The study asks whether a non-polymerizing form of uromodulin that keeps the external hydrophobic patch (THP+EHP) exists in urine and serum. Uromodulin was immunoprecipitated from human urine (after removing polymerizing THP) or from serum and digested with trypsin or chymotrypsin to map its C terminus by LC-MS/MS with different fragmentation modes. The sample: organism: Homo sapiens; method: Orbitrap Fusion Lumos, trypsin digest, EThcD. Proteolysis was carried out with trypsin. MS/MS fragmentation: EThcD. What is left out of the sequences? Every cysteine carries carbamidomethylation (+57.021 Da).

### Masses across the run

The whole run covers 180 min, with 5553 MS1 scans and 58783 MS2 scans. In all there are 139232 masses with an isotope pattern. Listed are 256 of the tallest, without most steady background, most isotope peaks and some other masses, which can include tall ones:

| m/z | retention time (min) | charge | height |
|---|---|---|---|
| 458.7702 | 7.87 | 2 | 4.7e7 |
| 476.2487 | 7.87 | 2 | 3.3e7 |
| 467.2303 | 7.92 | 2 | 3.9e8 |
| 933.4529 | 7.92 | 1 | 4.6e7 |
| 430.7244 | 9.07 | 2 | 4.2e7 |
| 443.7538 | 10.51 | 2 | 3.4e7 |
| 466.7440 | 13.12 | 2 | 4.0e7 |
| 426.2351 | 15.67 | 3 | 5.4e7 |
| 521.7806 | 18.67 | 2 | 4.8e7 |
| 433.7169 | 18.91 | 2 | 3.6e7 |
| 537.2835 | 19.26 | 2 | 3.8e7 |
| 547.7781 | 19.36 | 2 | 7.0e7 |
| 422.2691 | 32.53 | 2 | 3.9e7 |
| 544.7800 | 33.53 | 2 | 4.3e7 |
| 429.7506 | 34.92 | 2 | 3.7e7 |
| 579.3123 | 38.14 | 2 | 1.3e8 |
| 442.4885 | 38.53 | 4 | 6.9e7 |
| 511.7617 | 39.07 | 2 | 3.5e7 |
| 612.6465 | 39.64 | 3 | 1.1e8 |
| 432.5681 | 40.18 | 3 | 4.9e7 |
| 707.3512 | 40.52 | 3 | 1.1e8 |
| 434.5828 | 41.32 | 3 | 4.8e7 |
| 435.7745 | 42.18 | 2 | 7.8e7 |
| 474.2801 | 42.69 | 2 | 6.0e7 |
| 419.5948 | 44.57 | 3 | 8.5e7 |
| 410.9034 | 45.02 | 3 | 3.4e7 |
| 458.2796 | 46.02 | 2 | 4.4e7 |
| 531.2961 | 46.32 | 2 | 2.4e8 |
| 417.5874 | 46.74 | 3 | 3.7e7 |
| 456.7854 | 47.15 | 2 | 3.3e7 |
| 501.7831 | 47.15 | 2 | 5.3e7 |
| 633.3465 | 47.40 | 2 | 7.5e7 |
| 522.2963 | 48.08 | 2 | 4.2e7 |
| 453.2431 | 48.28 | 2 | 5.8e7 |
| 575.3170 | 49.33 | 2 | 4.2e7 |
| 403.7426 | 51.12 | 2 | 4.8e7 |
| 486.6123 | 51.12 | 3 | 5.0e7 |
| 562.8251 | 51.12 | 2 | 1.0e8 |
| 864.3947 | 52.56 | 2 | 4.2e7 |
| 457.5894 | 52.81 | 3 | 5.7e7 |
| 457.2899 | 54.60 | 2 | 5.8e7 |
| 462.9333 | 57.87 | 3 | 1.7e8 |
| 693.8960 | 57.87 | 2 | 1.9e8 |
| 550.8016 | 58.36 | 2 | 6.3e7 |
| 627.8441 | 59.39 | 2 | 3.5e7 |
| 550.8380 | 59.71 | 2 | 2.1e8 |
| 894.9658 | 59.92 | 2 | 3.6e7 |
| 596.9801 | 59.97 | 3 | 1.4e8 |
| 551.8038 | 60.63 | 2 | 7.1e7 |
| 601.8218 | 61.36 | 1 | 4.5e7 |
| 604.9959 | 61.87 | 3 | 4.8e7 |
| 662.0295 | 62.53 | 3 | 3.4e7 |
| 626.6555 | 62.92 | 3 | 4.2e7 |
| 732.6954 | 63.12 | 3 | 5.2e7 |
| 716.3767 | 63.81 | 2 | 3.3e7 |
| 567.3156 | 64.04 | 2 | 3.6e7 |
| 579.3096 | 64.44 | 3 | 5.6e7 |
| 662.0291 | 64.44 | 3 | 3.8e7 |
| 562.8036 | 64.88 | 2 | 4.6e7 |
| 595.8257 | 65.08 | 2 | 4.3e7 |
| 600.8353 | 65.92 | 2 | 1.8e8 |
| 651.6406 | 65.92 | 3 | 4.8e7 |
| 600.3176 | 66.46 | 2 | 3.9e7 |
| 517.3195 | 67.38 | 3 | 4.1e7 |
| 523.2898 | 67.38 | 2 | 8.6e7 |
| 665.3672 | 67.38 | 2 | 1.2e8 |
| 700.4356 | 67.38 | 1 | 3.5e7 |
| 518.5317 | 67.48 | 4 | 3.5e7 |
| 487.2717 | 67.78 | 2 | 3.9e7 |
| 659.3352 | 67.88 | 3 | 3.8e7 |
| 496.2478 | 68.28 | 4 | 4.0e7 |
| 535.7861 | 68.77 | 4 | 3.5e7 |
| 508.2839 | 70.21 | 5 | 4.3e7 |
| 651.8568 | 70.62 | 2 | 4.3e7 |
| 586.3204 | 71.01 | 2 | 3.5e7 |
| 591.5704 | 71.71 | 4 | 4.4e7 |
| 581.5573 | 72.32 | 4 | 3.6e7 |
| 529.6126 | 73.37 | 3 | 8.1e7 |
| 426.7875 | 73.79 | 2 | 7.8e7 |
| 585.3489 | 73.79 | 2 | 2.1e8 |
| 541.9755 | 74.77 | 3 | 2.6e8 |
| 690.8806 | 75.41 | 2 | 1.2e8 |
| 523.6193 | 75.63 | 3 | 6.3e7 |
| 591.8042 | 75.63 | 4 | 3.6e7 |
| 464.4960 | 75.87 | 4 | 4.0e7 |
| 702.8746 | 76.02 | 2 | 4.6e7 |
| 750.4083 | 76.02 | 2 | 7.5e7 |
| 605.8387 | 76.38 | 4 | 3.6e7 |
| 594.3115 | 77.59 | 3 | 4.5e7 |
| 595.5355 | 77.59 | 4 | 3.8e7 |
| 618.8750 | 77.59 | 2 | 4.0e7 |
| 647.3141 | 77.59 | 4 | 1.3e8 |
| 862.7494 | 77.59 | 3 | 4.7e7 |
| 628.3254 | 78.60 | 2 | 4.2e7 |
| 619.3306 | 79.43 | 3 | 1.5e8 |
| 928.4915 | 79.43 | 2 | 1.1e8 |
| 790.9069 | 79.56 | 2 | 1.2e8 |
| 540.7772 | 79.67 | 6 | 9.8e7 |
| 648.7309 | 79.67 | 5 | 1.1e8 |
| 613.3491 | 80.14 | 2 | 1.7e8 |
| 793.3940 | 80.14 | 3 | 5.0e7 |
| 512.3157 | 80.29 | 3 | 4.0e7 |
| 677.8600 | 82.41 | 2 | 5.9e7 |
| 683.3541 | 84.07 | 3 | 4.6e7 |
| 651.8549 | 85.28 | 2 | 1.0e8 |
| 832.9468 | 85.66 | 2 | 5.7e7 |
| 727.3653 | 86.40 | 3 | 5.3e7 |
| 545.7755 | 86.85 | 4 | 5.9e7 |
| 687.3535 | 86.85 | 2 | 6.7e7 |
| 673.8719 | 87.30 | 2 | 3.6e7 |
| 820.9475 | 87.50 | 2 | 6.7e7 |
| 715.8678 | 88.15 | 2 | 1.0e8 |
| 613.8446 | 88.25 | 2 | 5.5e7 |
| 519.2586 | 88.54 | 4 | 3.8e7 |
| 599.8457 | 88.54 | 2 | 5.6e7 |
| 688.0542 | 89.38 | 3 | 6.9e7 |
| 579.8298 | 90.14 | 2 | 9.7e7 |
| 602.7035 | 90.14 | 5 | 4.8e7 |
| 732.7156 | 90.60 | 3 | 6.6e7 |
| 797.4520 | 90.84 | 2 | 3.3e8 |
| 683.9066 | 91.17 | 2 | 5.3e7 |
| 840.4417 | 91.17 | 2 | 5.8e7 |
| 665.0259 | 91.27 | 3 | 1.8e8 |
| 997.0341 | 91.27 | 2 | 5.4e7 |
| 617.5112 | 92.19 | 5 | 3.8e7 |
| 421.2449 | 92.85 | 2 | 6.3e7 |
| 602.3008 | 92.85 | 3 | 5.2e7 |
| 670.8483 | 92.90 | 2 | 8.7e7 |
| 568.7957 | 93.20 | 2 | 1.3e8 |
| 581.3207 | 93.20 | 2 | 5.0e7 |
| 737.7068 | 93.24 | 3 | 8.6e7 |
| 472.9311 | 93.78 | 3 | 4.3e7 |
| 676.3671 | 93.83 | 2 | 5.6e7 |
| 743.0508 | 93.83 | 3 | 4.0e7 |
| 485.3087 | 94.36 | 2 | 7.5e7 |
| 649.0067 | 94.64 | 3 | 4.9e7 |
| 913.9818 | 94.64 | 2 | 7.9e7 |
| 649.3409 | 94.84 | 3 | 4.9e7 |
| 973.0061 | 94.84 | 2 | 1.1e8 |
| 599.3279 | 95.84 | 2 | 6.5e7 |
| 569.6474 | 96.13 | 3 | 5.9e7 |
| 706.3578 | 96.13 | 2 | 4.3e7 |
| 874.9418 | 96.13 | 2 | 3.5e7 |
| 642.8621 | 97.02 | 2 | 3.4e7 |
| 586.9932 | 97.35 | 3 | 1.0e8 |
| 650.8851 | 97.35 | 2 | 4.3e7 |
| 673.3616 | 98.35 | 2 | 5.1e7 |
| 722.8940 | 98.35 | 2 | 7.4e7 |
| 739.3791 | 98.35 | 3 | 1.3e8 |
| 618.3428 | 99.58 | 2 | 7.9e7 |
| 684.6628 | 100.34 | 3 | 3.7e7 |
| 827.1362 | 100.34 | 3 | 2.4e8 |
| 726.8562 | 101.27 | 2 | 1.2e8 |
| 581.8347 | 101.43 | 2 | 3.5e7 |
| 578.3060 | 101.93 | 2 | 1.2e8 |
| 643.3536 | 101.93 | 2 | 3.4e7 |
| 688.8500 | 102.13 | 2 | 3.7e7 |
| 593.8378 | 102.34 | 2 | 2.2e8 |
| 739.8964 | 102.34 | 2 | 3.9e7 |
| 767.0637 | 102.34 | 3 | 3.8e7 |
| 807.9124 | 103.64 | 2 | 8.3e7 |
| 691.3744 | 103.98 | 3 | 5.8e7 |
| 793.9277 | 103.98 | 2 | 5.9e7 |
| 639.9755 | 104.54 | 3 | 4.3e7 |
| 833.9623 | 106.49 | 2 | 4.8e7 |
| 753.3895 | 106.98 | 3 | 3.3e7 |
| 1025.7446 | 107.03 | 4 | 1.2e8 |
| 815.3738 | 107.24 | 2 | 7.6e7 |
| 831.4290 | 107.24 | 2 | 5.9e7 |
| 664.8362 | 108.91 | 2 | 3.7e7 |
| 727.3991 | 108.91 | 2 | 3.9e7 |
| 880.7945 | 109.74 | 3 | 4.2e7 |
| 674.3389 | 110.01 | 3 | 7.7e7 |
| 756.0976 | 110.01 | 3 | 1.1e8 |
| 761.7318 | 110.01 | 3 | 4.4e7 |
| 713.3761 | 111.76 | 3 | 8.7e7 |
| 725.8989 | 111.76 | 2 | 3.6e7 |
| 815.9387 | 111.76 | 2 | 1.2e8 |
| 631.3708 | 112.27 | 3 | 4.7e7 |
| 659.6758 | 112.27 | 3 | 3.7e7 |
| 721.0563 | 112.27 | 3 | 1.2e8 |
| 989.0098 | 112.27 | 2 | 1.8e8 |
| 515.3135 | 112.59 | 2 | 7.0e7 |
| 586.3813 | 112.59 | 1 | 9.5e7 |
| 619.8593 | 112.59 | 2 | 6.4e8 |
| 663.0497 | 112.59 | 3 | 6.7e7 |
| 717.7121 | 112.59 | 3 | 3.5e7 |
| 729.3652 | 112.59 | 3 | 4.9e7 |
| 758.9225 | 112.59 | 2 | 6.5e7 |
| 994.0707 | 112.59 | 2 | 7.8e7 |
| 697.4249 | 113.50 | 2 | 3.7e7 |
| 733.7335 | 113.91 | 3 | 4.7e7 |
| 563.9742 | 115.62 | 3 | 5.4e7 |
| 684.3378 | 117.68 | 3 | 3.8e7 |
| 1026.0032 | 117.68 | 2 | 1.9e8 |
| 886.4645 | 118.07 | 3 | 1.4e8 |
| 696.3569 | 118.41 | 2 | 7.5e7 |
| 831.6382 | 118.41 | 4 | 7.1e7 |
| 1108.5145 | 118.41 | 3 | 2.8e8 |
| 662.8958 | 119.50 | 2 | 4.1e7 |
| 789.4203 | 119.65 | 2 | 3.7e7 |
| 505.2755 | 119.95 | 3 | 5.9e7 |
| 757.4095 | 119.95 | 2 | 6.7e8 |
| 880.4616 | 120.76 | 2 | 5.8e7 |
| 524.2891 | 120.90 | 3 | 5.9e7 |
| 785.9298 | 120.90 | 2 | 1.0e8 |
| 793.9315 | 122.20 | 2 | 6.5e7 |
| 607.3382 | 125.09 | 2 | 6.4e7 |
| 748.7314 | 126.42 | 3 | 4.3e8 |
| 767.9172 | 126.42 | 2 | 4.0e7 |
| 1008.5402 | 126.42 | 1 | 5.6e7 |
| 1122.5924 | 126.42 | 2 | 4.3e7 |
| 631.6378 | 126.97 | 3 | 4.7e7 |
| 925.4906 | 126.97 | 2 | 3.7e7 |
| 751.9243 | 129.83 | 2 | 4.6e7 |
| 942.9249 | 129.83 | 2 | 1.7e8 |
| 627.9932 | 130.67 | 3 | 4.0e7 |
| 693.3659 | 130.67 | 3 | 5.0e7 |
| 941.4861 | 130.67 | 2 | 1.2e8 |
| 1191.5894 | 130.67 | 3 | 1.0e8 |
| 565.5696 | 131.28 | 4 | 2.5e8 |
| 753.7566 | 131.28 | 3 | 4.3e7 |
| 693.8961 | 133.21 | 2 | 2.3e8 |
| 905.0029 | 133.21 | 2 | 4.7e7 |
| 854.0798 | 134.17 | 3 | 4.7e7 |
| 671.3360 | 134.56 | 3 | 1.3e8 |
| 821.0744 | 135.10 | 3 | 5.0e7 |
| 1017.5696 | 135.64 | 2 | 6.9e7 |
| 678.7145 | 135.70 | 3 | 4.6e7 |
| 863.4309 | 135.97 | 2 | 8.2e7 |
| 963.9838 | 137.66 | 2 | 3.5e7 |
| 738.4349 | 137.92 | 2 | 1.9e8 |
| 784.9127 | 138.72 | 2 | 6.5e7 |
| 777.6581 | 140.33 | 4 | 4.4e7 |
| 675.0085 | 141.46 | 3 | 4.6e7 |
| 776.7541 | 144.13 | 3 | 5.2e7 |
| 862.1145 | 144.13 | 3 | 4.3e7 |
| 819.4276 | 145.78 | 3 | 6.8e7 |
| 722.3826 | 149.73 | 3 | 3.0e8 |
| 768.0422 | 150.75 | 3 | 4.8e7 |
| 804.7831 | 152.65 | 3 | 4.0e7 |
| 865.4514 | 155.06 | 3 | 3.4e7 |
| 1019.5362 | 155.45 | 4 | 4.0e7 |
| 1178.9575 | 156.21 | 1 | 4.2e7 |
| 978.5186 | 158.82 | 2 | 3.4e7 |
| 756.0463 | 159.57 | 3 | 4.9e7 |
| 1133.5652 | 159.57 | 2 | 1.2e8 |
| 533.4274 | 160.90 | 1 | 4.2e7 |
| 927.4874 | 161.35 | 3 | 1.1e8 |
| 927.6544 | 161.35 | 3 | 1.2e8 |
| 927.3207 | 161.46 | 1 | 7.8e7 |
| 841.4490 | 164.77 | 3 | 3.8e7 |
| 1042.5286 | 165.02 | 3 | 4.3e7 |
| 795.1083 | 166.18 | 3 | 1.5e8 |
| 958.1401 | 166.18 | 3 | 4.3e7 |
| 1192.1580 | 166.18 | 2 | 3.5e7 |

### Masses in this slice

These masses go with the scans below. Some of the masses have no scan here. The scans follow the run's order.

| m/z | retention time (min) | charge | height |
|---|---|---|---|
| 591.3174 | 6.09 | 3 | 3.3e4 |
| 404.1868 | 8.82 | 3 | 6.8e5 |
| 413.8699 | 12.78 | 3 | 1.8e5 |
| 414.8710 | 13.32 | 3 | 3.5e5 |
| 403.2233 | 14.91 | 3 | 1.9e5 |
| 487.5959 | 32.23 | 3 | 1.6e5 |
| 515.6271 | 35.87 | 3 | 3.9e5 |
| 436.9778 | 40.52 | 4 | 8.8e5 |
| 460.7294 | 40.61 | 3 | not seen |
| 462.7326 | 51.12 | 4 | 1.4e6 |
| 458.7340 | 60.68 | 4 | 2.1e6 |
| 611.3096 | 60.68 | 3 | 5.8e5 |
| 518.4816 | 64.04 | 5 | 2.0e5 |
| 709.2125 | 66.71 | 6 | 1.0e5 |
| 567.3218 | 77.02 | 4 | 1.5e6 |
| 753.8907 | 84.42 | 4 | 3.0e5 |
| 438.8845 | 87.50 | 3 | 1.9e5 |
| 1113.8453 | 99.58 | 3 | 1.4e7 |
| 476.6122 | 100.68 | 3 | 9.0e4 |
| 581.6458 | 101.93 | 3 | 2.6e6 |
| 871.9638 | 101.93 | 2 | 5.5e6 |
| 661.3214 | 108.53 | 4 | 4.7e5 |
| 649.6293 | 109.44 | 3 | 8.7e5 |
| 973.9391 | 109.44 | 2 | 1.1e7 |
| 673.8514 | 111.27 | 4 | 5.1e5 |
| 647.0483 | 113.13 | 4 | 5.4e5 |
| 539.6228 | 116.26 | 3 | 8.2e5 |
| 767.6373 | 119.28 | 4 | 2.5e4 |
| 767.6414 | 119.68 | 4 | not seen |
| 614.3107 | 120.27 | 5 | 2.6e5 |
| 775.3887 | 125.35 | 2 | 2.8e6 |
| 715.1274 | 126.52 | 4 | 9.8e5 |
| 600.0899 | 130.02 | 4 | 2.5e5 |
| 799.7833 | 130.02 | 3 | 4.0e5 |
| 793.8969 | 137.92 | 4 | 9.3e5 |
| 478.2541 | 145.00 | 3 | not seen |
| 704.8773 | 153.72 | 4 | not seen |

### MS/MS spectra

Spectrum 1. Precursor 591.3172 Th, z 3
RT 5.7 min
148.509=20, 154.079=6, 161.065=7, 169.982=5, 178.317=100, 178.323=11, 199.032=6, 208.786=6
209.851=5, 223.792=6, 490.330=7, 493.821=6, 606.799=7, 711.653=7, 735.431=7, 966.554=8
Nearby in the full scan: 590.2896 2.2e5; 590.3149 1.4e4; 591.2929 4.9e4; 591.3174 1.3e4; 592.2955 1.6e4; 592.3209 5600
Ranked matches: unknown

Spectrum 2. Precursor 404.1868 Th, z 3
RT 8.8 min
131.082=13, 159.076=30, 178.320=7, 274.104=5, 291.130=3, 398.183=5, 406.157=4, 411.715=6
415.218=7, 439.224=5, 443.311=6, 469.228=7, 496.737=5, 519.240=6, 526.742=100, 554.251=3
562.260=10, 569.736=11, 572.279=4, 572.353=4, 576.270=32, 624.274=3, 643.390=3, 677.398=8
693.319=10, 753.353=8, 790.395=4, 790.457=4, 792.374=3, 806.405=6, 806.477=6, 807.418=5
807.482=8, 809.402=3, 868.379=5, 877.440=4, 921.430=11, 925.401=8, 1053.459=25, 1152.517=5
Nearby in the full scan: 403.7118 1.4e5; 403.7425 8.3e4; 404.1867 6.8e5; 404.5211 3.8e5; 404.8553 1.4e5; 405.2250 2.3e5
Ranked matches:
1. SADDLHPDGQR (99%)
Assignments: 131.08 (a2+); 159.08 (b2+); 274.10 (b3+); 291.13 (c3+); 398.18 (precursor-H2O+++); 406.16 (c4+); 411.72 (y7++); 469.23 (y8++); 519.24 (c5+); 526.74 (y9++); 554.25 (z10++); 562.26 (y10++); 572.28 (y5+); 693.32 (z6+); 753.35 (c7+); 806.41 (z7+); 868.38 (c8+); 921.43 (z8+); 925.40 (c9+); 1053.46 (c10+)

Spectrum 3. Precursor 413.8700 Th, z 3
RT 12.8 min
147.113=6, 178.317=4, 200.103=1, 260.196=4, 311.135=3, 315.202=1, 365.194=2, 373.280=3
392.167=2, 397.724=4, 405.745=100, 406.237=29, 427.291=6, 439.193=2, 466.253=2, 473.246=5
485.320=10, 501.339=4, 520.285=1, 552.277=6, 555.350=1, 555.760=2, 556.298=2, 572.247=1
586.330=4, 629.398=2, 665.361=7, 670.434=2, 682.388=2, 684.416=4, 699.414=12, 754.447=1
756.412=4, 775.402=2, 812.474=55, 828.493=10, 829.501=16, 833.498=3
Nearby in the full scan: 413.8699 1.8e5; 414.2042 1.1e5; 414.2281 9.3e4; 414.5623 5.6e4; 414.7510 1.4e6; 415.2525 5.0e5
Ranked matches:
1. RIYGHMDYGK (60%)
Assignments: 147.11 (y1+); 473.25 (b4-NH3+); 555.76 (c9++); 775.40 (c6+)

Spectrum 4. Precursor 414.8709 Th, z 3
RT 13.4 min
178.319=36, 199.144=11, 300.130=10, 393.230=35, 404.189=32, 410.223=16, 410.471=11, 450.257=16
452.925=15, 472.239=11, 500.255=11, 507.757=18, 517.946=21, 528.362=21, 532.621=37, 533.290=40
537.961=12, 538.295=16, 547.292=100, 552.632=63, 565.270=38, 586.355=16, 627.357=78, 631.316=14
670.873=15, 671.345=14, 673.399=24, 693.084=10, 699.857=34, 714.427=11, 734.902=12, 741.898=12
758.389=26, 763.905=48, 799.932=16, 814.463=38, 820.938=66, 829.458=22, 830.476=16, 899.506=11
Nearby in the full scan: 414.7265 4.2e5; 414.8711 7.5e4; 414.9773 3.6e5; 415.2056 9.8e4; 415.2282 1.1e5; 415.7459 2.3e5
Ranked matches:
1. FGHNGGNVVDAR (30%)
Assignments: no ion series assigned

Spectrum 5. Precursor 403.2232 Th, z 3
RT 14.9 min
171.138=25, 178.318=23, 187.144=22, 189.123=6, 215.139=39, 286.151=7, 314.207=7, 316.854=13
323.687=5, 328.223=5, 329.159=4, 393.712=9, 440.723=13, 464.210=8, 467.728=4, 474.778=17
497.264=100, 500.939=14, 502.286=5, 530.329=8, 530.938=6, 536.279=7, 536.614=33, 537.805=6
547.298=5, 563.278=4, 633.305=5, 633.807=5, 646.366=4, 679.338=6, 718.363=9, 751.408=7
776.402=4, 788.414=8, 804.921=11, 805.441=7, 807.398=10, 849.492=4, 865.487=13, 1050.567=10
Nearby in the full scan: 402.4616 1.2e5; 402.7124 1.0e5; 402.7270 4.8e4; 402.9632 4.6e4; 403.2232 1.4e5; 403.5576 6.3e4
Ranked matches:
1. TLLGQTPHQGR (95%)
Assignments: 187.14 (a2+); 215.14 (b2+); 328.22 (b3+); 440.72 (y8++); 530.33 (c5+); 679.34 (z6+); 807.40 (z7+); 865.49 (c8+); 1050.57 (c10+)
Further peaks fit a co-eluting peptide: RAGYVVVSSDR, 3+, precursor 403.55. Ions: 464.21 (y4+); 547.30 (b5+); 563.28 (y5+); 646.37 (b6+)

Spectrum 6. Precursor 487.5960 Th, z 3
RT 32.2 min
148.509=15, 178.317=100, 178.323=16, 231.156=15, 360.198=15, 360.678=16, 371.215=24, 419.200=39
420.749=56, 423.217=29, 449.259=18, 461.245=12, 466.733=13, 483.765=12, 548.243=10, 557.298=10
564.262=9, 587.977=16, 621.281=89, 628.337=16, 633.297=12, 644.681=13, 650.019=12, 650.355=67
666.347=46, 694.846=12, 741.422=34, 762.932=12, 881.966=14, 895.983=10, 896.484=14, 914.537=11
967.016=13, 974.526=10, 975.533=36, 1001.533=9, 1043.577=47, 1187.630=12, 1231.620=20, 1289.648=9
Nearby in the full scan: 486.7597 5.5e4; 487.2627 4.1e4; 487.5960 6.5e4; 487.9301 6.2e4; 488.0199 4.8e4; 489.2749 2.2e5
Ranked matches:
1. RGETIALVGESGSGK (50%)
2. RGETLALVGESGSGK (50%)
Assignments (best match): 231.16 (c2+); 360.20 (c3+); 360.68 (y8++); 371.22 (b7++); 419.20 (z5+); 420.75 (b8++); 449.26 (b9++); 461.25 (c4+); 548.24 (z6+); 557.30 (b5+); 564.26 (y6+); 621.28 (y7+); 628.34 (b6+); 666.35 (c14++); 741.42 (b7+); 914.54 (c9+); 1001.53 (z11+); 1043.58 (c10+); 1187.63 (c12+); 1231.62 (z13+); 1289.65 (z14+H+)

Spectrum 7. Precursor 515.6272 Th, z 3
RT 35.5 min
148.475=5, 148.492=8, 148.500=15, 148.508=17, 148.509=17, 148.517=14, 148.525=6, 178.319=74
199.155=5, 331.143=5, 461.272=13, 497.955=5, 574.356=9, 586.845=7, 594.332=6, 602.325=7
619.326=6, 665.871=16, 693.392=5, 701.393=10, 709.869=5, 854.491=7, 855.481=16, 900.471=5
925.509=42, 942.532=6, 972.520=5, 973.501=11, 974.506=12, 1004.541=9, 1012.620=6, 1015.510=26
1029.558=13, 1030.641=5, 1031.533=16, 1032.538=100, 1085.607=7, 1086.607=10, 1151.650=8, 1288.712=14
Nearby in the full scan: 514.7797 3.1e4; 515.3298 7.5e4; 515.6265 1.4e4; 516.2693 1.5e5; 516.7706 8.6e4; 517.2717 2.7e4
Ranked matches:
1. TIQTLAAHGIQHVR (90%)
Assignments: 461.27 (c4+); 574.36 (c5+); 665.87 (y12++); 693.39 (z6+); 972.52 (z9+); 1085.61 (z10+); 1151.65 (c11+); 1288.71 (c12+)

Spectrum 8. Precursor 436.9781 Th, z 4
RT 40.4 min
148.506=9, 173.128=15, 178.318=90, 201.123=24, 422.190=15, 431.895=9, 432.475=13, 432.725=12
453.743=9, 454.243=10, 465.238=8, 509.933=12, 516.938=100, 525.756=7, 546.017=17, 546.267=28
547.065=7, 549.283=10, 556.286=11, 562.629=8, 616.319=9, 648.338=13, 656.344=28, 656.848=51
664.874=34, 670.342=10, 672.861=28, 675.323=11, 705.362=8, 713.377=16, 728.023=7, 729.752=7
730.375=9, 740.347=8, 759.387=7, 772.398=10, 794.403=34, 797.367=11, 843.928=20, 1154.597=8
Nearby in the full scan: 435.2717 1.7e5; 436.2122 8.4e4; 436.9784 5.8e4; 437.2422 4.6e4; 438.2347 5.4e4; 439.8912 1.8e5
Ranked matches:
1. AFTHEHGLALHLDGAR (90%)
Assignments: 432.48 (precursor-H2O++++); 432.73 (precursor-NH3++++); 616.32 (c11++); 672.86 (c12++); 705.36 (z13++); 713.38 (y13++); 730.38 (c13++); 740.35 (c6+); 794.40 (c15++); 797.37 (c7+)

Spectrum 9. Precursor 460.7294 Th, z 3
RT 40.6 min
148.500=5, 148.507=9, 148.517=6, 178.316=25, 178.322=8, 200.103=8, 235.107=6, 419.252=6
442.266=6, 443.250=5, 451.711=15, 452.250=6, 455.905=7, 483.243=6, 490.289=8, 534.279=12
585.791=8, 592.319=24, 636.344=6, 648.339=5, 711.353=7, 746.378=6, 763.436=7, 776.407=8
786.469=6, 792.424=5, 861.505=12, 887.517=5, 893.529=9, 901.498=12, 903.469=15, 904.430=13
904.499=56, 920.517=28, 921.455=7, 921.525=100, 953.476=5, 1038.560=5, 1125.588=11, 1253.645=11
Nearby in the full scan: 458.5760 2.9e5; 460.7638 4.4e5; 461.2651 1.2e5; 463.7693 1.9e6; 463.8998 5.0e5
Ranked matches: not identified

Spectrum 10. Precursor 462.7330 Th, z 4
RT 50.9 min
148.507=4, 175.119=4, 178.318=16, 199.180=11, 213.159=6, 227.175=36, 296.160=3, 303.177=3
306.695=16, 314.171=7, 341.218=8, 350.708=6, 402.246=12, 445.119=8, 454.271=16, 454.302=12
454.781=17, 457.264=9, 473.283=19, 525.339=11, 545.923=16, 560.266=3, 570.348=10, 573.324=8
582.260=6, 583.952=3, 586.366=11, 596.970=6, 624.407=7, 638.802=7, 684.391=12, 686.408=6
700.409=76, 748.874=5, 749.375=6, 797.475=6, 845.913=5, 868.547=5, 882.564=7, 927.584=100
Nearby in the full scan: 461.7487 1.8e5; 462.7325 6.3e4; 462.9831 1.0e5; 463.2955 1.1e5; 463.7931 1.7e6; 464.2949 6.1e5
Ranked matches:
1. VLIDDLDVSHQPM(ox)HGR (90%)
Assignments: 175.12 (y1+); 213.16 (b2+); 545.92 (y14+++); 573.32 (c5+); 582.26 (z10++); 638.80 (z11++); 686.41 (c6+); 748.87 (c13++); 749.38 (c13++ isotope); 845.91 (c15++)

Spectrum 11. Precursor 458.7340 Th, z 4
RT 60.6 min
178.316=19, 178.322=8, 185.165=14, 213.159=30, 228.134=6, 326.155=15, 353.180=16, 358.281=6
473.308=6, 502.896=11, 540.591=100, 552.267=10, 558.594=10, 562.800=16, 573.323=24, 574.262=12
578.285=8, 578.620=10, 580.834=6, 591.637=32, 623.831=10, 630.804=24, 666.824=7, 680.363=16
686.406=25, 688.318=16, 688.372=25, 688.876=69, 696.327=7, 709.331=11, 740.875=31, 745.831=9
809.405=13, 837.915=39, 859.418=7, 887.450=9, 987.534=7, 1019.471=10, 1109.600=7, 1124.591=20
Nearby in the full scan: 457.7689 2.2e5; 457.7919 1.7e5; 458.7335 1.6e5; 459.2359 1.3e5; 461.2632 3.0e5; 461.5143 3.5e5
Against scan 10, this peptide measures about 16.00 Da lighter. The peaks in common include scan 10's b2+, c5+ and c6+. Shifted by that mass, divided by the ion's charge: that scan's c13++ to 740.88, c15++ to 837.92, y14+++ to 540.59, z10++ to 574.26, z11++ to 630.80.
Ranked matches:
1. VLIDDLDVSHQPMHGR (99%)
Assignments: 185.17 (a2+); 213.16 (b2+); 353.18 (z3+); 502.90 (y13+++); 540.59 (y14+++); 562.80 (c10++); 573.32 (c5+); 574.26 (z10++); 578.29 (y15+++); 578.62 (y15+++ isotope); 630.80 (z11++); 686.41 (c6+); 688.32 (z12++); 696.33 (y12++); 709.33 (z6+); 740.88 (c13++); 745.83 (z13++); 809.41 (c14++); 837.92 (c15++); 987.53 (c9+); 1124.59 (c10+)

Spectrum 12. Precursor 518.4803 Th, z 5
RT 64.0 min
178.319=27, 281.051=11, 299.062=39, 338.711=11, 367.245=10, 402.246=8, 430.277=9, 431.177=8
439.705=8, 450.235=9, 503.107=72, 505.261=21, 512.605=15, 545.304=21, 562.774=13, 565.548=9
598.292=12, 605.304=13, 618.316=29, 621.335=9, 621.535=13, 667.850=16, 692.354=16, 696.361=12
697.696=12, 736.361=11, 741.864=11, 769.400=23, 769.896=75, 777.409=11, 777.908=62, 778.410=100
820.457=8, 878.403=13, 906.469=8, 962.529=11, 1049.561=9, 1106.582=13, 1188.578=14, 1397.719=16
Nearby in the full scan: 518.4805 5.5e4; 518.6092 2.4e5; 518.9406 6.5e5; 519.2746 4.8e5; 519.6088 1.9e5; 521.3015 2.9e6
Ranked matches: none found

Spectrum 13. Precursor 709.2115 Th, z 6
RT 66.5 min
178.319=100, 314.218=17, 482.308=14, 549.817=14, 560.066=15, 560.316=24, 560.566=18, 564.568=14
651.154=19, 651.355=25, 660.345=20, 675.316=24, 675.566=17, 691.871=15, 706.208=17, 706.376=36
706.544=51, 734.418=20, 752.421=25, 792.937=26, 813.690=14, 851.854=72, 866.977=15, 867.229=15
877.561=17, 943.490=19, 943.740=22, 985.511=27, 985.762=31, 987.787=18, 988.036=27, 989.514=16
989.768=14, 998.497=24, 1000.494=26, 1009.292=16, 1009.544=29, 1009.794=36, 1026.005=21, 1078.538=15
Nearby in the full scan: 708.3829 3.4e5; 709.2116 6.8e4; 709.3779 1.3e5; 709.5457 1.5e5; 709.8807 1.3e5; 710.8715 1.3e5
Ranked matches: no confident match

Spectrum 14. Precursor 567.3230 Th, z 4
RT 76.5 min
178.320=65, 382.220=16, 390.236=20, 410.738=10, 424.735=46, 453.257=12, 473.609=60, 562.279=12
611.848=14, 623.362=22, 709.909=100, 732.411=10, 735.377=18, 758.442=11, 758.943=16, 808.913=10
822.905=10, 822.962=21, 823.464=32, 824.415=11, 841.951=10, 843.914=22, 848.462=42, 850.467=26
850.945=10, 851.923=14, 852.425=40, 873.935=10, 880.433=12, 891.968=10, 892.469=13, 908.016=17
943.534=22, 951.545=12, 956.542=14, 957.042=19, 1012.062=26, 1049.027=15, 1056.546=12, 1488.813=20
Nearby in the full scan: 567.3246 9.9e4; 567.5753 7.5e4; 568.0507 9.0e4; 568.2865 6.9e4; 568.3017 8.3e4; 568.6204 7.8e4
Ranked matches:
1. NIHALGEIPVQAIDRPVAQPK (99%)
Assignments: 382.22 (c3+); 390.24 (z7++); 424.74 (b8++); 453.26 (c4+); 473.61 (y13+++); 611.85 (y11++); 623.36 (c6+); 709.91 (y13++); 735.38 (b7+); 758.44 (z14++); 758.94 (z14++ isotope); 822.96 (c15++); 823.46 (c15++ isotope); 848.46 (b8+); 908.02 (z17++); 943.53 (z18++); 951.55 (y18++); 956.54 (c18++); 957.04 (c18++ isotope); 1012.06 (b19++); 1488.81 (c14+)

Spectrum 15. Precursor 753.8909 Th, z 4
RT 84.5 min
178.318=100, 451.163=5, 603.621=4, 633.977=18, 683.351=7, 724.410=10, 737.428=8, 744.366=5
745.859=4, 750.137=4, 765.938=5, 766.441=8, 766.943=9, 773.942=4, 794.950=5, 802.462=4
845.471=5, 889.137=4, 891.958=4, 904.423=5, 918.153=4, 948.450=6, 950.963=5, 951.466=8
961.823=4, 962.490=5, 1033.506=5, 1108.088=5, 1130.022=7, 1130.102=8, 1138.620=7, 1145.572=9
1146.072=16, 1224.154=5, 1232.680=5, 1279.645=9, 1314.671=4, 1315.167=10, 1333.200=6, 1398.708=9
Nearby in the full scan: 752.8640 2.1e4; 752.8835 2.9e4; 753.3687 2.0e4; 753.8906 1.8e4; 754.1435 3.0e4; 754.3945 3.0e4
Ranked matches:
1. MNSAFGNDSLSALTGGKPEAVKPAPVAAPSK (60%)
Assignments: 724.41 (z8+); 737.43 (z15++); 765.94 (z16++); 766.44 (z16++ isotope); 766.94 (z16++ 2nd isotope); 773.94 (y16++); 802.46 (y17++); 961.82 (c30+++); 1145.57 (c23++); 1146.07 (c23++ isotope); 1314.67 (c27++); 1315.17 (c27++ isotope); 1398.71 (c29++)

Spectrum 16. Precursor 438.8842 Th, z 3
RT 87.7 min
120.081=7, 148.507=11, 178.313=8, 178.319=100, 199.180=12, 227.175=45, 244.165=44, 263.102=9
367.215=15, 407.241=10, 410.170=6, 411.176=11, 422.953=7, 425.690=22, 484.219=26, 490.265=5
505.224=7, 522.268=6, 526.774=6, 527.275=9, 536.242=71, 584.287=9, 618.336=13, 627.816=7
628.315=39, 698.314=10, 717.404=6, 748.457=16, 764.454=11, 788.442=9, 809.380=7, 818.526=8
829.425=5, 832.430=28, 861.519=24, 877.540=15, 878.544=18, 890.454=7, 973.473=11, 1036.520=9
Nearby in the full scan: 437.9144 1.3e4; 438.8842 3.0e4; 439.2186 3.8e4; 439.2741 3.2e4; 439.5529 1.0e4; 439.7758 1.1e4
Ranked matches:
1. FDFGDVKFDPK (99%)
Assignments: 120.08 (immonium F); 244.17 (y2+); 263.10 (b2+); 367.22 (y6++); 410.17 (b3+); 484.22 (c4+); 490.27 (DVKF internal); 526.77 (y9++); 536.24 (b9++); 584.29 (y10++); 618.34 (z5+); 698.31 (c6+); 717.40 (z6+); 809.38 (b7+); 832.43 (z7+); 890.45 (z8+H+); 973.47 (c8+); 1036.52 (z9+)

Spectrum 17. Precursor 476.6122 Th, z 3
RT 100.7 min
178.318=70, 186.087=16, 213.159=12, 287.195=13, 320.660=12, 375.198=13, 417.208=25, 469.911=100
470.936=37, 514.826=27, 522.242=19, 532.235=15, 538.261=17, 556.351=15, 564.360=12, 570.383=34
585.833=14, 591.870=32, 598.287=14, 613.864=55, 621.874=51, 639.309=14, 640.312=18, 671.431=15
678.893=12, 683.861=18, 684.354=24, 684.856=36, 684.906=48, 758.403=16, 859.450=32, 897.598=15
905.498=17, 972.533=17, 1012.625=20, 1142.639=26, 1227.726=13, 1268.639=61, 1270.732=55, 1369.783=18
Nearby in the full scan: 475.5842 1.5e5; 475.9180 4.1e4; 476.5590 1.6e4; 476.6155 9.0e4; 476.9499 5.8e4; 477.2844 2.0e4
Ranked matches:
1. ANDVDLLTILGKR (99%)
Assignments: 186.09 (b2+); 287.20 (z2+); 417.21 (c4+); 470.94 (precursor-NH3+++); 514.83 (y9++); 532.24 (c5+); 556.35 (z10++); 564.36 (y10++); 570.38 (z5+); 613.86 (z11++); 621.87 (y11++); 671.43 (z6+); 678.89 (y12++); 758.40 (c7+); 859.45 (c8+); 897.60 (z8+); 972.53 (c9+); 1012.63 (z9+); 1142.64 (c11+); 1227.73 (z11+H+); 1270.73 (c12+)

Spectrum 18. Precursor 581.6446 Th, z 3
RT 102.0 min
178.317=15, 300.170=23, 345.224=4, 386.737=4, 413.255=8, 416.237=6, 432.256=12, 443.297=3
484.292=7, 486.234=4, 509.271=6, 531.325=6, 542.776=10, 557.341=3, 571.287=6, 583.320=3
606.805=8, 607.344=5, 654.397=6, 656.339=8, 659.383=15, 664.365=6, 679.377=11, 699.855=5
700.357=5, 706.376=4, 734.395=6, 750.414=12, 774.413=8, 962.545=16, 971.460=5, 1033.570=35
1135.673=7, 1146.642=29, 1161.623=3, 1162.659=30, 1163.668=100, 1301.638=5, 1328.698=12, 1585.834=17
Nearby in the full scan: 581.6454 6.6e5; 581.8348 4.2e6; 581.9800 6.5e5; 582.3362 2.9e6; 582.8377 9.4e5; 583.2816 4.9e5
Ranked matches:
1. ALLAGNDNMALGAVSAVR (90%)
Assignments: 345.22 (y3+); 386.74 (y8++); 413.26 (y9-H2O++); 416.24 (z4+); 432.26 (y4+); 443.30 (c5+); 531.33 (y5+); 557.34 (c6+); 659.38 (y7+); 971.46 (b10+); 1301.64 (z13+); 1328.70 (c14+); 1585.83 (c17+)
Further peaks fit a co-eluting peptide: IWLAGLGAYAK, 2+, precursor 581.83. Ions: 300.17 (b2+); 484.29 (b4+); 509.27 (y5+); 654.40 (b6+); 679.38 (y7+); 750.41 (y8+)

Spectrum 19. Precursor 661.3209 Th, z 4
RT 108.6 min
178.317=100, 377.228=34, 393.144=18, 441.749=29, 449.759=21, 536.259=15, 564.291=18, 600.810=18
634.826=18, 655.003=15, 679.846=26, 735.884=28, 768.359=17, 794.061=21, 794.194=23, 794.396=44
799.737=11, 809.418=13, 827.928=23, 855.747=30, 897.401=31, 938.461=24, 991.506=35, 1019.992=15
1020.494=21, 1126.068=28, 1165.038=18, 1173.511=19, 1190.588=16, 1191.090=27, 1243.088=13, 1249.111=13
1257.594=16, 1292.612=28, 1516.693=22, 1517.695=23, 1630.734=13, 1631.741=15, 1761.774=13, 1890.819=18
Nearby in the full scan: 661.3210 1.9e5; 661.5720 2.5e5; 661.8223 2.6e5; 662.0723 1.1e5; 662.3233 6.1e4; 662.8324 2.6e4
Ranked matches:
1. MDEVIYEEFKGTGNMELPLDRR (99%)
Assignments: 377.23 (z6++); 393.14 (c3+); 441.75 (z7++); 449.76 (y7++); 564.29 (z9++); 600.81 (y10++); 679.85 (y12++); 735.88 (z13++); 768.36 (c6+); 794.06 (z20+++); 794.40 (z20+++ isotope); 809.42 (z14++); 897.40 (c7+); 938.46 (z16++); 1019.99 (z17++); 1020.49 (z17++ isotope); 1126.07 (z19++); 1165.04 (c20++); 1173.51 (c9+); 1190.59 (z20++); 1191.09 (z20++ isotope); 1243.09 (c21++); 1516.69 (c13+); 1517.70 (c13+ isotope); 1630.73 (c14+); 1631.74 (c14+ isotope); 1761.77 (c15+); 1890.82 (c16+)

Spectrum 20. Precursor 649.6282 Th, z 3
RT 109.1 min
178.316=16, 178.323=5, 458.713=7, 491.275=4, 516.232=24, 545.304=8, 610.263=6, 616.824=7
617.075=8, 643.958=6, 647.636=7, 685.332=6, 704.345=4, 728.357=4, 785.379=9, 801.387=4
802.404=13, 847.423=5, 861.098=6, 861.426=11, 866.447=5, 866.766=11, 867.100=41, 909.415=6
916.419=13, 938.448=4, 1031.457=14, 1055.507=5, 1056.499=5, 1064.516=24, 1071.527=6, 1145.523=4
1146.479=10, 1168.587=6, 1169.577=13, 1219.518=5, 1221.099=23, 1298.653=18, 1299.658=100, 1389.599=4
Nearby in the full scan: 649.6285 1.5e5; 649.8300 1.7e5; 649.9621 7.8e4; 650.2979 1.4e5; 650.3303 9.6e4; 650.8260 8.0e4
Ranked matches:
1. AEGAVNSVGMPDDWANWK (90%)
Assignments: 516.23 (y8++); 610.26 (y10++); 643.96 (precursor-NH3+++); 704.35 (y5+); 728.36 (b8+); 785.38 (b9+); 802.40 (c9+); 916.42 (b10+); 1031.46 (y8+); 1145.52 (c12+); 1146.48 (z9+); 1219.52 (y10+); 1389.60 (z12+)

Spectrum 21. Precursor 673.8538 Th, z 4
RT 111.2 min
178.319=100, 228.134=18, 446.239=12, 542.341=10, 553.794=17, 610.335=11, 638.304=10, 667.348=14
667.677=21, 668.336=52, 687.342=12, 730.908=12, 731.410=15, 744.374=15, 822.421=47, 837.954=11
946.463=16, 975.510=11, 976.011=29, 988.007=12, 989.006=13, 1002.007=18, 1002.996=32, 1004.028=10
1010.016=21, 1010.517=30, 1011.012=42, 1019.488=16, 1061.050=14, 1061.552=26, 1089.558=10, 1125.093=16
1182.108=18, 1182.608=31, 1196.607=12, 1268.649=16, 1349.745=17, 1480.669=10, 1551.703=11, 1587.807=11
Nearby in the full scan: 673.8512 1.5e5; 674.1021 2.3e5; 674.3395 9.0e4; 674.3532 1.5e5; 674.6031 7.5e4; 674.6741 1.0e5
Ranked matches:
1. NIGDVGNFANDVLQLKPHAAGVDTAR (90%)
Assignments: 228.13 (b2+); 553.79 (z11++); 610.34 (z12++); 687.34 (c7+); 730.91 (z14++); 731.41 (z14++ isotope); 744.37 (z8+); 822.42 (y24+++); 837.95 (z16++); 975.51 (c18++); 1004.03 (z19++); 1019.49 (c10+); 1061.05 (z20++); 1061.55 (z20++ isotope); 1089.56 (z21++); 1182.11 (c23++); 1182.61 (c23++ isotope); 1196.61 (z23++); 1587.81 (c15+)

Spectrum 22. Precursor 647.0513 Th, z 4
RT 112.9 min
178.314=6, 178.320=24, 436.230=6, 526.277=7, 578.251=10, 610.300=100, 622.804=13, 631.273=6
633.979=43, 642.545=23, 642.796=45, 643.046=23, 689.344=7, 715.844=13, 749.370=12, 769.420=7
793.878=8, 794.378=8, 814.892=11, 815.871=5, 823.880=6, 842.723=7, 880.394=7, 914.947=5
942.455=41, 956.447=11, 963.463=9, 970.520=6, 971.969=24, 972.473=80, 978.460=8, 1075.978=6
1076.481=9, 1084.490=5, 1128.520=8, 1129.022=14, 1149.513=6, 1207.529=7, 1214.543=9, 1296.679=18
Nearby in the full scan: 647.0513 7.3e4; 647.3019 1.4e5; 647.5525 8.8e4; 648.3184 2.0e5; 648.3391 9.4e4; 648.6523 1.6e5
Ranked matches:
1. RDFYIDEDTWQAAVIDHYDGR (90%)
Assignments: 436.23 (c3+); 578.25 (b9++); 622.80 (y11++); 631.27 (z5+); 642.55 (precursor-H2O++++); 642.80 (precursor-NH3++++); 643.05 (precursor-NH3++++ isotope); 715.84 (y12++); 815.87 (z14++); 823.88 (y14++); 880.39 (z15++); 956.45 (c7+); 978.46 (c16++); 1075.98 (z18++); 1076.48 (z18++ isotope); 1128.52 (c18++); 1129.02 (c18++ isotope); 1149.51 (z19++); 1214.54 (c20++)

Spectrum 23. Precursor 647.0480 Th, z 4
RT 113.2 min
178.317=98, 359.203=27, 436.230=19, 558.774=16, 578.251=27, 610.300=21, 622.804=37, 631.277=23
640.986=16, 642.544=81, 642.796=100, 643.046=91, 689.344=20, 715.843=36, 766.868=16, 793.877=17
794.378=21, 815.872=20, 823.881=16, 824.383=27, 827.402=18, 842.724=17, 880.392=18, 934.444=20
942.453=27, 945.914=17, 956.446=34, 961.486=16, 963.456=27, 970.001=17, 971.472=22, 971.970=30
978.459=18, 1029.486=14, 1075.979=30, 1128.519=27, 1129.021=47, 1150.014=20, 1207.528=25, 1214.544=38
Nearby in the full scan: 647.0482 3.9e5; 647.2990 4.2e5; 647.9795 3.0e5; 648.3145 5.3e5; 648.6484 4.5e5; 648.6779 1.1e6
Same precursor as scan 22 and at about the same time. Shared peaks include scan 22's c18++, c20++, y11++, y12++, y14++, z14++, z15++ and z18++.
Ranked matches:
1. RDFYIDEDTWQAAVIDHYDGR (99%)
Assignments: 436.23 (c3+); 558.77 (y10++); 578.25 (b9++); 622.80 (y11++); 642.54 (precursor-H2O++++); 642.80 (precursor-NH3++++); 643.05 (precursor-NH3++++ isotope); 715.84 (y12++); 815.87 (z14++); 823.88 (y14++); 824.38 (y14++ isotope); 827.40 (c6+); 880.39 (z15++); 945.91 (y16++); 956.45 (c7+); 978.46 (c16++); 1029.49 (z9+); 1075.98 (z18++); 1128.52 (c18++); 1129.02 (c18++ isotope); 1214.54 (c20++)

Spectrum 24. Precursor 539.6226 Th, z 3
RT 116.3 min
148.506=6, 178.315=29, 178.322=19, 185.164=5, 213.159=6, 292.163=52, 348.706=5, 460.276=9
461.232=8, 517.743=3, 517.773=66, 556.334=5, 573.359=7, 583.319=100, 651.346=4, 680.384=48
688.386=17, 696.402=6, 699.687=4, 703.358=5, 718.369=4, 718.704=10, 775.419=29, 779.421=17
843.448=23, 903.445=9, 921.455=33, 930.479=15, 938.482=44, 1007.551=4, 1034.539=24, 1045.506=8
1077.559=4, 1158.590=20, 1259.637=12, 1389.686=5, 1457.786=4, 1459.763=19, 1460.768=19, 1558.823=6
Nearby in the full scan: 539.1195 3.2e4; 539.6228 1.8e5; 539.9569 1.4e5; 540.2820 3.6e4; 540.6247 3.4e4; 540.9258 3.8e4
Ranked matches:
1. LVETLDSYIPDPVR (99%)
Assignments: 185.16 (a2+); 213.16 (b2+); 292.16 (y5++); 348.71 (y6++); 460.28 (c4+); 556.33 (b5+); 573.36 (c5+); 583.32 (y5+); 680.38 (z6+); 688.39 (c6+); 696.40 (y6+); 775.42 (c7+); 843.45 (z7+); 903.45 (b8-H2O+); 921.46 (b8+); 930.48 (z8+); 938.48 (c8+); 1034.54 (b9+); 1045.51 (z9+); 1158.59 (z10+); 1259.64 (z11+); 1389.69 (z12+H+); 1459.76 (c13+); 1460.77 (c13+ isotope)

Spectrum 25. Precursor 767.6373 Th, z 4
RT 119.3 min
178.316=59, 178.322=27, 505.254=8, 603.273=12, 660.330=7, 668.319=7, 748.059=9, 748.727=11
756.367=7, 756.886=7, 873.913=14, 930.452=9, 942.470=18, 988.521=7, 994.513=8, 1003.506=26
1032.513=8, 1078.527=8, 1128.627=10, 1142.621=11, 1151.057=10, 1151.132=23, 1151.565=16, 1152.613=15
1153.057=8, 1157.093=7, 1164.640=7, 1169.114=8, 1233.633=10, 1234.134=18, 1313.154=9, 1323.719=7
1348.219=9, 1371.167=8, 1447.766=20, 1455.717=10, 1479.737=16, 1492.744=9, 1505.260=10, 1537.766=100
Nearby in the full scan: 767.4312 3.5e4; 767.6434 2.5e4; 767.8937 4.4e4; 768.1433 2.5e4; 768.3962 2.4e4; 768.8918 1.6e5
Ranked matches:
1. LDNDQELQHWLHAELNKPLDPTDVAR (60%)
Assignments: 603.27 (c5+); 873.91 (c14++); 930.45 (c15++); 1169.11 (z20++); 1233.63 (z21++); 1234.13 (z21++ isotope); 1313.15 (c22++); 1323.72 (z12+H+); 1455.72 (c25++)

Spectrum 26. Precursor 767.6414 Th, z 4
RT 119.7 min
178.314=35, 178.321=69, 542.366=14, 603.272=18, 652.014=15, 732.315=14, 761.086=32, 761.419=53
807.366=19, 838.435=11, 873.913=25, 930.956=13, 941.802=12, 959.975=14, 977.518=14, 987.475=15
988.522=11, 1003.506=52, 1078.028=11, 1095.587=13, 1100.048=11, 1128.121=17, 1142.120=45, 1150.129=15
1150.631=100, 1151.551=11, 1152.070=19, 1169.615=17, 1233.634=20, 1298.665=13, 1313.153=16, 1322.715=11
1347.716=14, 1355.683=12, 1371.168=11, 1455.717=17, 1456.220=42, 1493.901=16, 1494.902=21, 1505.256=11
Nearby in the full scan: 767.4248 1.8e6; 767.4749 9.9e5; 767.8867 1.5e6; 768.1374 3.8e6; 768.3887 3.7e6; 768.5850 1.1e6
Ranked matches:
1. LDNDQELQHWLHAELNKPLDPTDVAR (90%)
Assignments: 603.27 (c5+); 732.32 (c6+); 838.44 (y15++); 873.91 (c14++); 941.80 (z24+++); 987.48 (c16++); 1095.59 (z10+); 1100.05 (c18++); 1233.63 (z21++); 1313.15 (c22++); 1322.72 (z12+); 1455.72 (c25++); 1456.22 (c25++ isotope)

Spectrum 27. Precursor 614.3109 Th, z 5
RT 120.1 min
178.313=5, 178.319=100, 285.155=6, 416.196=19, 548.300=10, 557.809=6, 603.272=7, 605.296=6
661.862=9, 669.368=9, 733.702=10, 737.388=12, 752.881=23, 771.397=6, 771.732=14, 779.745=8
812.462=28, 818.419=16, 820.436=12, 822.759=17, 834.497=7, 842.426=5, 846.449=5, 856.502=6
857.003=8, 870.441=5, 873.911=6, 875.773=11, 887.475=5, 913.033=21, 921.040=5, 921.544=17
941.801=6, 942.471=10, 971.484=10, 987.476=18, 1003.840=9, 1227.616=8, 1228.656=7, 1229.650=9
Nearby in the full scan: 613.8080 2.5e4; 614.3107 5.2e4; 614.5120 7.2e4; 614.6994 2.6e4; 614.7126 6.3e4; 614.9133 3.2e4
The same neutral mass as scan 26, in a different charge state and at about the same time. Shared peaks include scan 26's c5+, c14++, c16++ and z24+++.
Ranked matches:
1. LDNDQELQHWLHAELNKPLDPTDVAR (90%)
Assignments: 548.30 (z10++); 603.27 (c5+); 661.86 (z12++); 733.70 (c18+++); 771.40 (c19+++); 771.73 (c19+++ isotope); 779.75 (z20+++); 822.76 (z21+++); 870.44 (z8+); 873.91 (c14++); 875.77 (c22+++); 941.80 (z24+++); 987.48 (c16++)

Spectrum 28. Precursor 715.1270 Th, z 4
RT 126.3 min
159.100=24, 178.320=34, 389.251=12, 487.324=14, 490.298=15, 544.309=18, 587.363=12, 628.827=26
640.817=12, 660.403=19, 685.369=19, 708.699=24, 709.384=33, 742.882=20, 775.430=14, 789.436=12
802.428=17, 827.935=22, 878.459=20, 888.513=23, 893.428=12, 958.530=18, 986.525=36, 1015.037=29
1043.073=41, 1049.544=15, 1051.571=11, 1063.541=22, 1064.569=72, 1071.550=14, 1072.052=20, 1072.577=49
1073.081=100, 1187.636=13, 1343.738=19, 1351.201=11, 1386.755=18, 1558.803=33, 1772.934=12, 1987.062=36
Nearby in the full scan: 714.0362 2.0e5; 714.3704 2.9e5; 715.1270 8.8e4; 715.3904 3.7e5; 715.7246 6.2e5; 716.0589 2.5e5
Ranked matches:
1. DGEAWLLGSHITPLTTASTHVIADPVR (60%)
Assignments: 159.10 (z1+); 640.82 (b12++); 789.44 (y15++); 888.51 (y8-H2O+)
Further peaks fit a co-eluting peptide: VGVLTDAERDSIIDGLTTIR, 3+, precursor 715.39. Ions: 389.25 (y3+); 490.30 (y4+); 660.40 (y6+); 775.43 (y7+)

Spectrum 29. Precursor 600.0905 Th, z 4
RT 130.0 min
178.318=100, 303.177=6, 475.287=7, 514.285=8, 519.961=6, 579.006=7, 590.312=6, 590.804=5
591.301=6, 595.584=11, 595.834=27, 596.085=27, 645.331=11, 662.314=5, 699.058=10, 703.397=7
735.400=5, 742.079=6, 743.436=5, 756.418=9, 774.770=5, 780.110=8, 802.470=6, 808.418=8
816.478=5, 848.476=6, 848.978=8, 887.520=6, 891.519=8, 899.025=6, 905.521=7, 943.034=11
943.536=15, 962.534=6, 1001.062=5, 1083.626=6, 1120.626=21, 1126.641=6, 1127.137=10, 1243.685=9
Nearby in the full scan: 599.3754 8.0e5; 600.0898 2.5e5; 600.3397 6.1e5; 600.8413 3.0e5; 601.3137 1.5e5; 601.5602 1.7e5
Ranked matches:
1. ESLKDLLALQDKLVSVDNIQR (99%)
Assignments: 303.18 (y2+); 475.29 (c4+); 514.29 (z4+); 590.31 (c5+); 595.58 (precursor-H2O++++); 595.83 (precursor-NH3++++); 596.09 (precursor-NH3++++ isotope); 645.33 (y5+); 699.06 (b19+++); 703.40 (c6+); 756.42 (z13++); 816.48 (c7+); 848.48 (z15++); 848.98 (z15++ isotope); 887.52 (c8+); 943.03 (c17++); 943.54 (c17++ isotope); 962.53 (z17++); 1120.63 (c20++); 1126.64 (z20++); 1127.14 (z20++ isotope); 1243.69 (c11+)

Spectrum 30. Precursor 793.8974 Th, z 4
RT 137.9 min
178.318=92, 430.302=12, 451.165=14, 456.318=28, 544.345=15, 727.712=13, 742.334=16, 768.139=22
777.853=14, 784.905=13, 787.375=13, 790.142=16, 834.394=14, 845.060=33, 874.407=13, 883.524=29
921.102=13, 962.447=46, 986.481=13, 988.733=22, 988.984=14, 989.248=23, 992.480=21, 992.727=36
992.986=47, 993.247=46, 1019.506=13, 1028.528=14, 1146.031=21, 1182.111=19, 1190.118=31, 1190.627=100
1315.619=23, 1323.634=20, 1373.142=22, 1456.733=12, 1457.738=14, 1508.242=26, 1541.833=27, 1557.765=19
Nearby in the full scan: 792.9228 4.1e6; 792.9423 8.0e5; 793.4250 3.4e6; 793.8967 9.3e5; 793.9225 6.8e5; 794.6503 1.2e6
Ranked matches:
1. TVLVNLPENPWPELADWHAEDCAALRR (90%)
Assignments: 430.30 (c4+); 544.35 (c5+); 742.33 (z12++); 777.85 (z13++); 834.39 (z14++); 845.06 (y21+++); 883.52 (c8+); 1146.03 (z19++); 1315.62 (z22++); 1323.63 (y22++); 1508.24 (c26++)

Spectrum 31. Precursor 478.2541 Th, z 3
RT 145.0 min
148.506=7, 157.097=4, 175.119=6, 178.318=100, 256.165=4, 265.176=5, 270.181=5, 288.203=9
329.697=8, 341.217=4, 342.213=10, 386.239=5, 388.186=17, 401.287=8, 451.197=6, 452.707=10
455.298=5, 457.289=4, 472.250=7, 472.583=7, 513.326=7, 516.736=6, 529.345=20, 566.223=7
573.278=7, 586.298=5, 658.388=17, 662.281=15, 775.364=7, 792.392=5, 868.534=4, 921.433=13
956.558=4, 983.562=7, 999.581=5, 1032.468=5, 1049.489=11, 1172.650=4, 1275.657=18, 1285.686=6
Ranked matches:
1. MNTSDLLEQLLR (99%)
Assignments: 175.12 (y1+); 265.18 (y4++); 288.20 (y2+); 329.70 (y5++); 386.24 (y6++); 401.29 (y3+); 451.20 (c4+); 472.25 (precursor-H2O+++); 472.58 (precursor-H2O+++ isotope); 513.33 (z4+); 529.35 (y4+); 566.22 (c5+); 658.39 (y5+); 662.28 (b6+); 775.36 (b7+); 792.39 (c7+); 868.53 (z7+); 921.43 (c8+); 983.56 (z8+); 999.58 (y8+); 1032.47 (b9+); 1049.49 (c9+); 1172.65 (z10+H+); 1275.66 (c11+); 1285.69 (z11+)

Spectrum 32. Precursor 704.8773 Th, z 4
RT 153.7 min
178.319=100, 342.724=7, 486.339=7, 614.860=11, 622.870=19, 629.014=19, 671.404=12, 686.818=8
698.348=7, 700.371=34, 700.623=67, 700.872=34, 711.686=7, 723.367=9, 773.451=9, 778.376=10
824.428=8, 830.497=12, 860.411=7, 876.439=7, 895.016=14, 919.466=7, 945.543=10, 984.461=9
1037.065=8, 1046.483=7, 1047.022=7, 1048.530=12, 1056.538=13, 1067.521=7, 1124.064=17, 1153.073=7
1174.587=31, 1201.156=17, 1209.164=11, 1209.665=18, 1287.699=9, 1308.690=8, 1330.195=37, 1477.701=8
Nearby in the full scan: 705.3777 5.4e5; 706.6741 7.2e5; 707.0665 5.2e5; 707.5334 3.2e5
Ranked matches:
1. NNGGGSLQEATELTSLFIDKGPTVLVR (90%)
Assignments: 342.72 (y6++); 486.34 (y4+); 614.86 (z11++); 622.87 (y11++); 671.40 (z12++); 700.37 (precursor-H2O++++); 700.62 (precursor-NH3++++); 700.87 (precursor-NH3++++ isotope); 773.45 (y14++); 1037.07 (z19++); 1046.48 (c11+); 1047.02 (c20++); 1124.06 (c22++); 1174.59 (c23++); 1201.16 (z22++); 1209.16 (y22++); 1209.67 (y22++ isotope); 1330.20 (c26++)

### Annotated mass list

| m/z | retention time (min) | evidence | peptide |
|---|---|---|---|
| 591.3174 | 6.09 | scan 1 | unlabelled |
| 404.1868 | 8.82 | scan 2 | SADDLHPDGQR |
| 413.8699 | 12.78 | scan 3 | RIYGHMDYGK (uncertain) |
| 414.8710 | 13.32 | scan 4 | FGHNGGNVVDAR (only a guess) |
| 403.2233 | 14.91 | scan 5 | TLLGQTPHQGR |
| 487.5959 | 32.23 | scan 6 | RGETIALVGESGSGK (I or L uncertain) |
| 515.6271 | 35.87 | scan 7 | TIQTLAAHGIQHVR |
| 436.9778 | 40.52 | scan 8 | AFTHEHGLALHLDGAR |
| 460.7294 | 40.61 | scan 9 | unlabelled |
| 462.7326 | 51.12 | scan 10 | VLIDDLDVSHQPM(ox)HGR |
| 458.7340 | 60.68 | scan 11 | VLIDDLDVSHQPMHGR |
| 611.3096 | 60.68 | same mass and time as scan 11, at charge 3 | VLIDDLDVSHQPMHGR |
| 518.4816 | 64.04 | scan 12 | unlabelled |
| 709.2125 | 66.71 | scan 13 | unlabelled |
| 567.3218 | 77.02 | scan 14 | NIHALGEIPVQAIDRPVAQPK |
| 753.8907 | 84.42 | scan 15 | MNSAFGNDSLSALTGGKPEAVKPAPVAAPSK (uncertain) |
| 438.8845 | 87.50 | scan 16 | FDFGDVKFDPK |
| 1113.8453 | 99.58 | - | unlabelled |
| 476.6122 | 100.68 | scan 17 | ANDVDLLTILGKR |
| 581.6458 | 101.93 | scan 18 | ALLAGNDNMALGAVSAVR |
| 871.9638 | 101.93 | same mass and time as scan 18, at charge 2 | ALLAGNDNMALGAVSAVR |
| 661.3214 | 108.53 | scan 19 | MDEVIYEEFKGTGNMELPLDRR |
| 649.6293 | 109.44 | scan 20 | AEGAVNSVGMPDDWANWK |
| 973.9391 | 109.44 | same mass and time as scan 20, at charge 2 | AEGAVNSVGMPDDWANWK |
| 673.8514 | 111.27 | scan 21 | NIGDVGNFANDVLQLKPHAAGVDTAR |
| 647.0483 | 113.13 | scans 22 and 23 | RDFYIDEDTWQAAVIDHYDGR |
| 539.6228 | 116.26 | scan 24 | LVETLDSYIPDPVR |
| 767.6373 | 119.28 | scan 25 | LDNDQELQHWLHAELNKPLDPTDVAR (uncertain) |
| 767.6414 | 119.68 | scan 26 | LDNDQELQHWLHAELNKPLDPTDVAR |
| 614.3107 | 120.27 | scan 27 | LDNDQELQHWLHAELNKPLDPTDVAR |
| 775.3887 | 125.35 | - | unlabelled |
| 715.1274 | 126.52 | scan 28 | DGEAWLLGSHITPLTTASTHVIADPVR (uncertain) |
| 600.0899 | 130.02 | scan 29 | ESLKDLLALQDKLVSVDNIQR |
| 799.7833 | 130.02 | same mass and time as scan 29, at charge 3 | ESLKDLLALQDKLVSVDNIQR |
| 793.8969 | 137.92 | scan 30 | TVLVNLPENPWPELADWHAEDCAALRR |
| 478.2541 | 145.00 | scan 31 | MNTSDLLEQLLR |
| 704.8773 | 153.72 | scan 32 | NNGGGSLQEATELTSLFIDKGPTVLVR |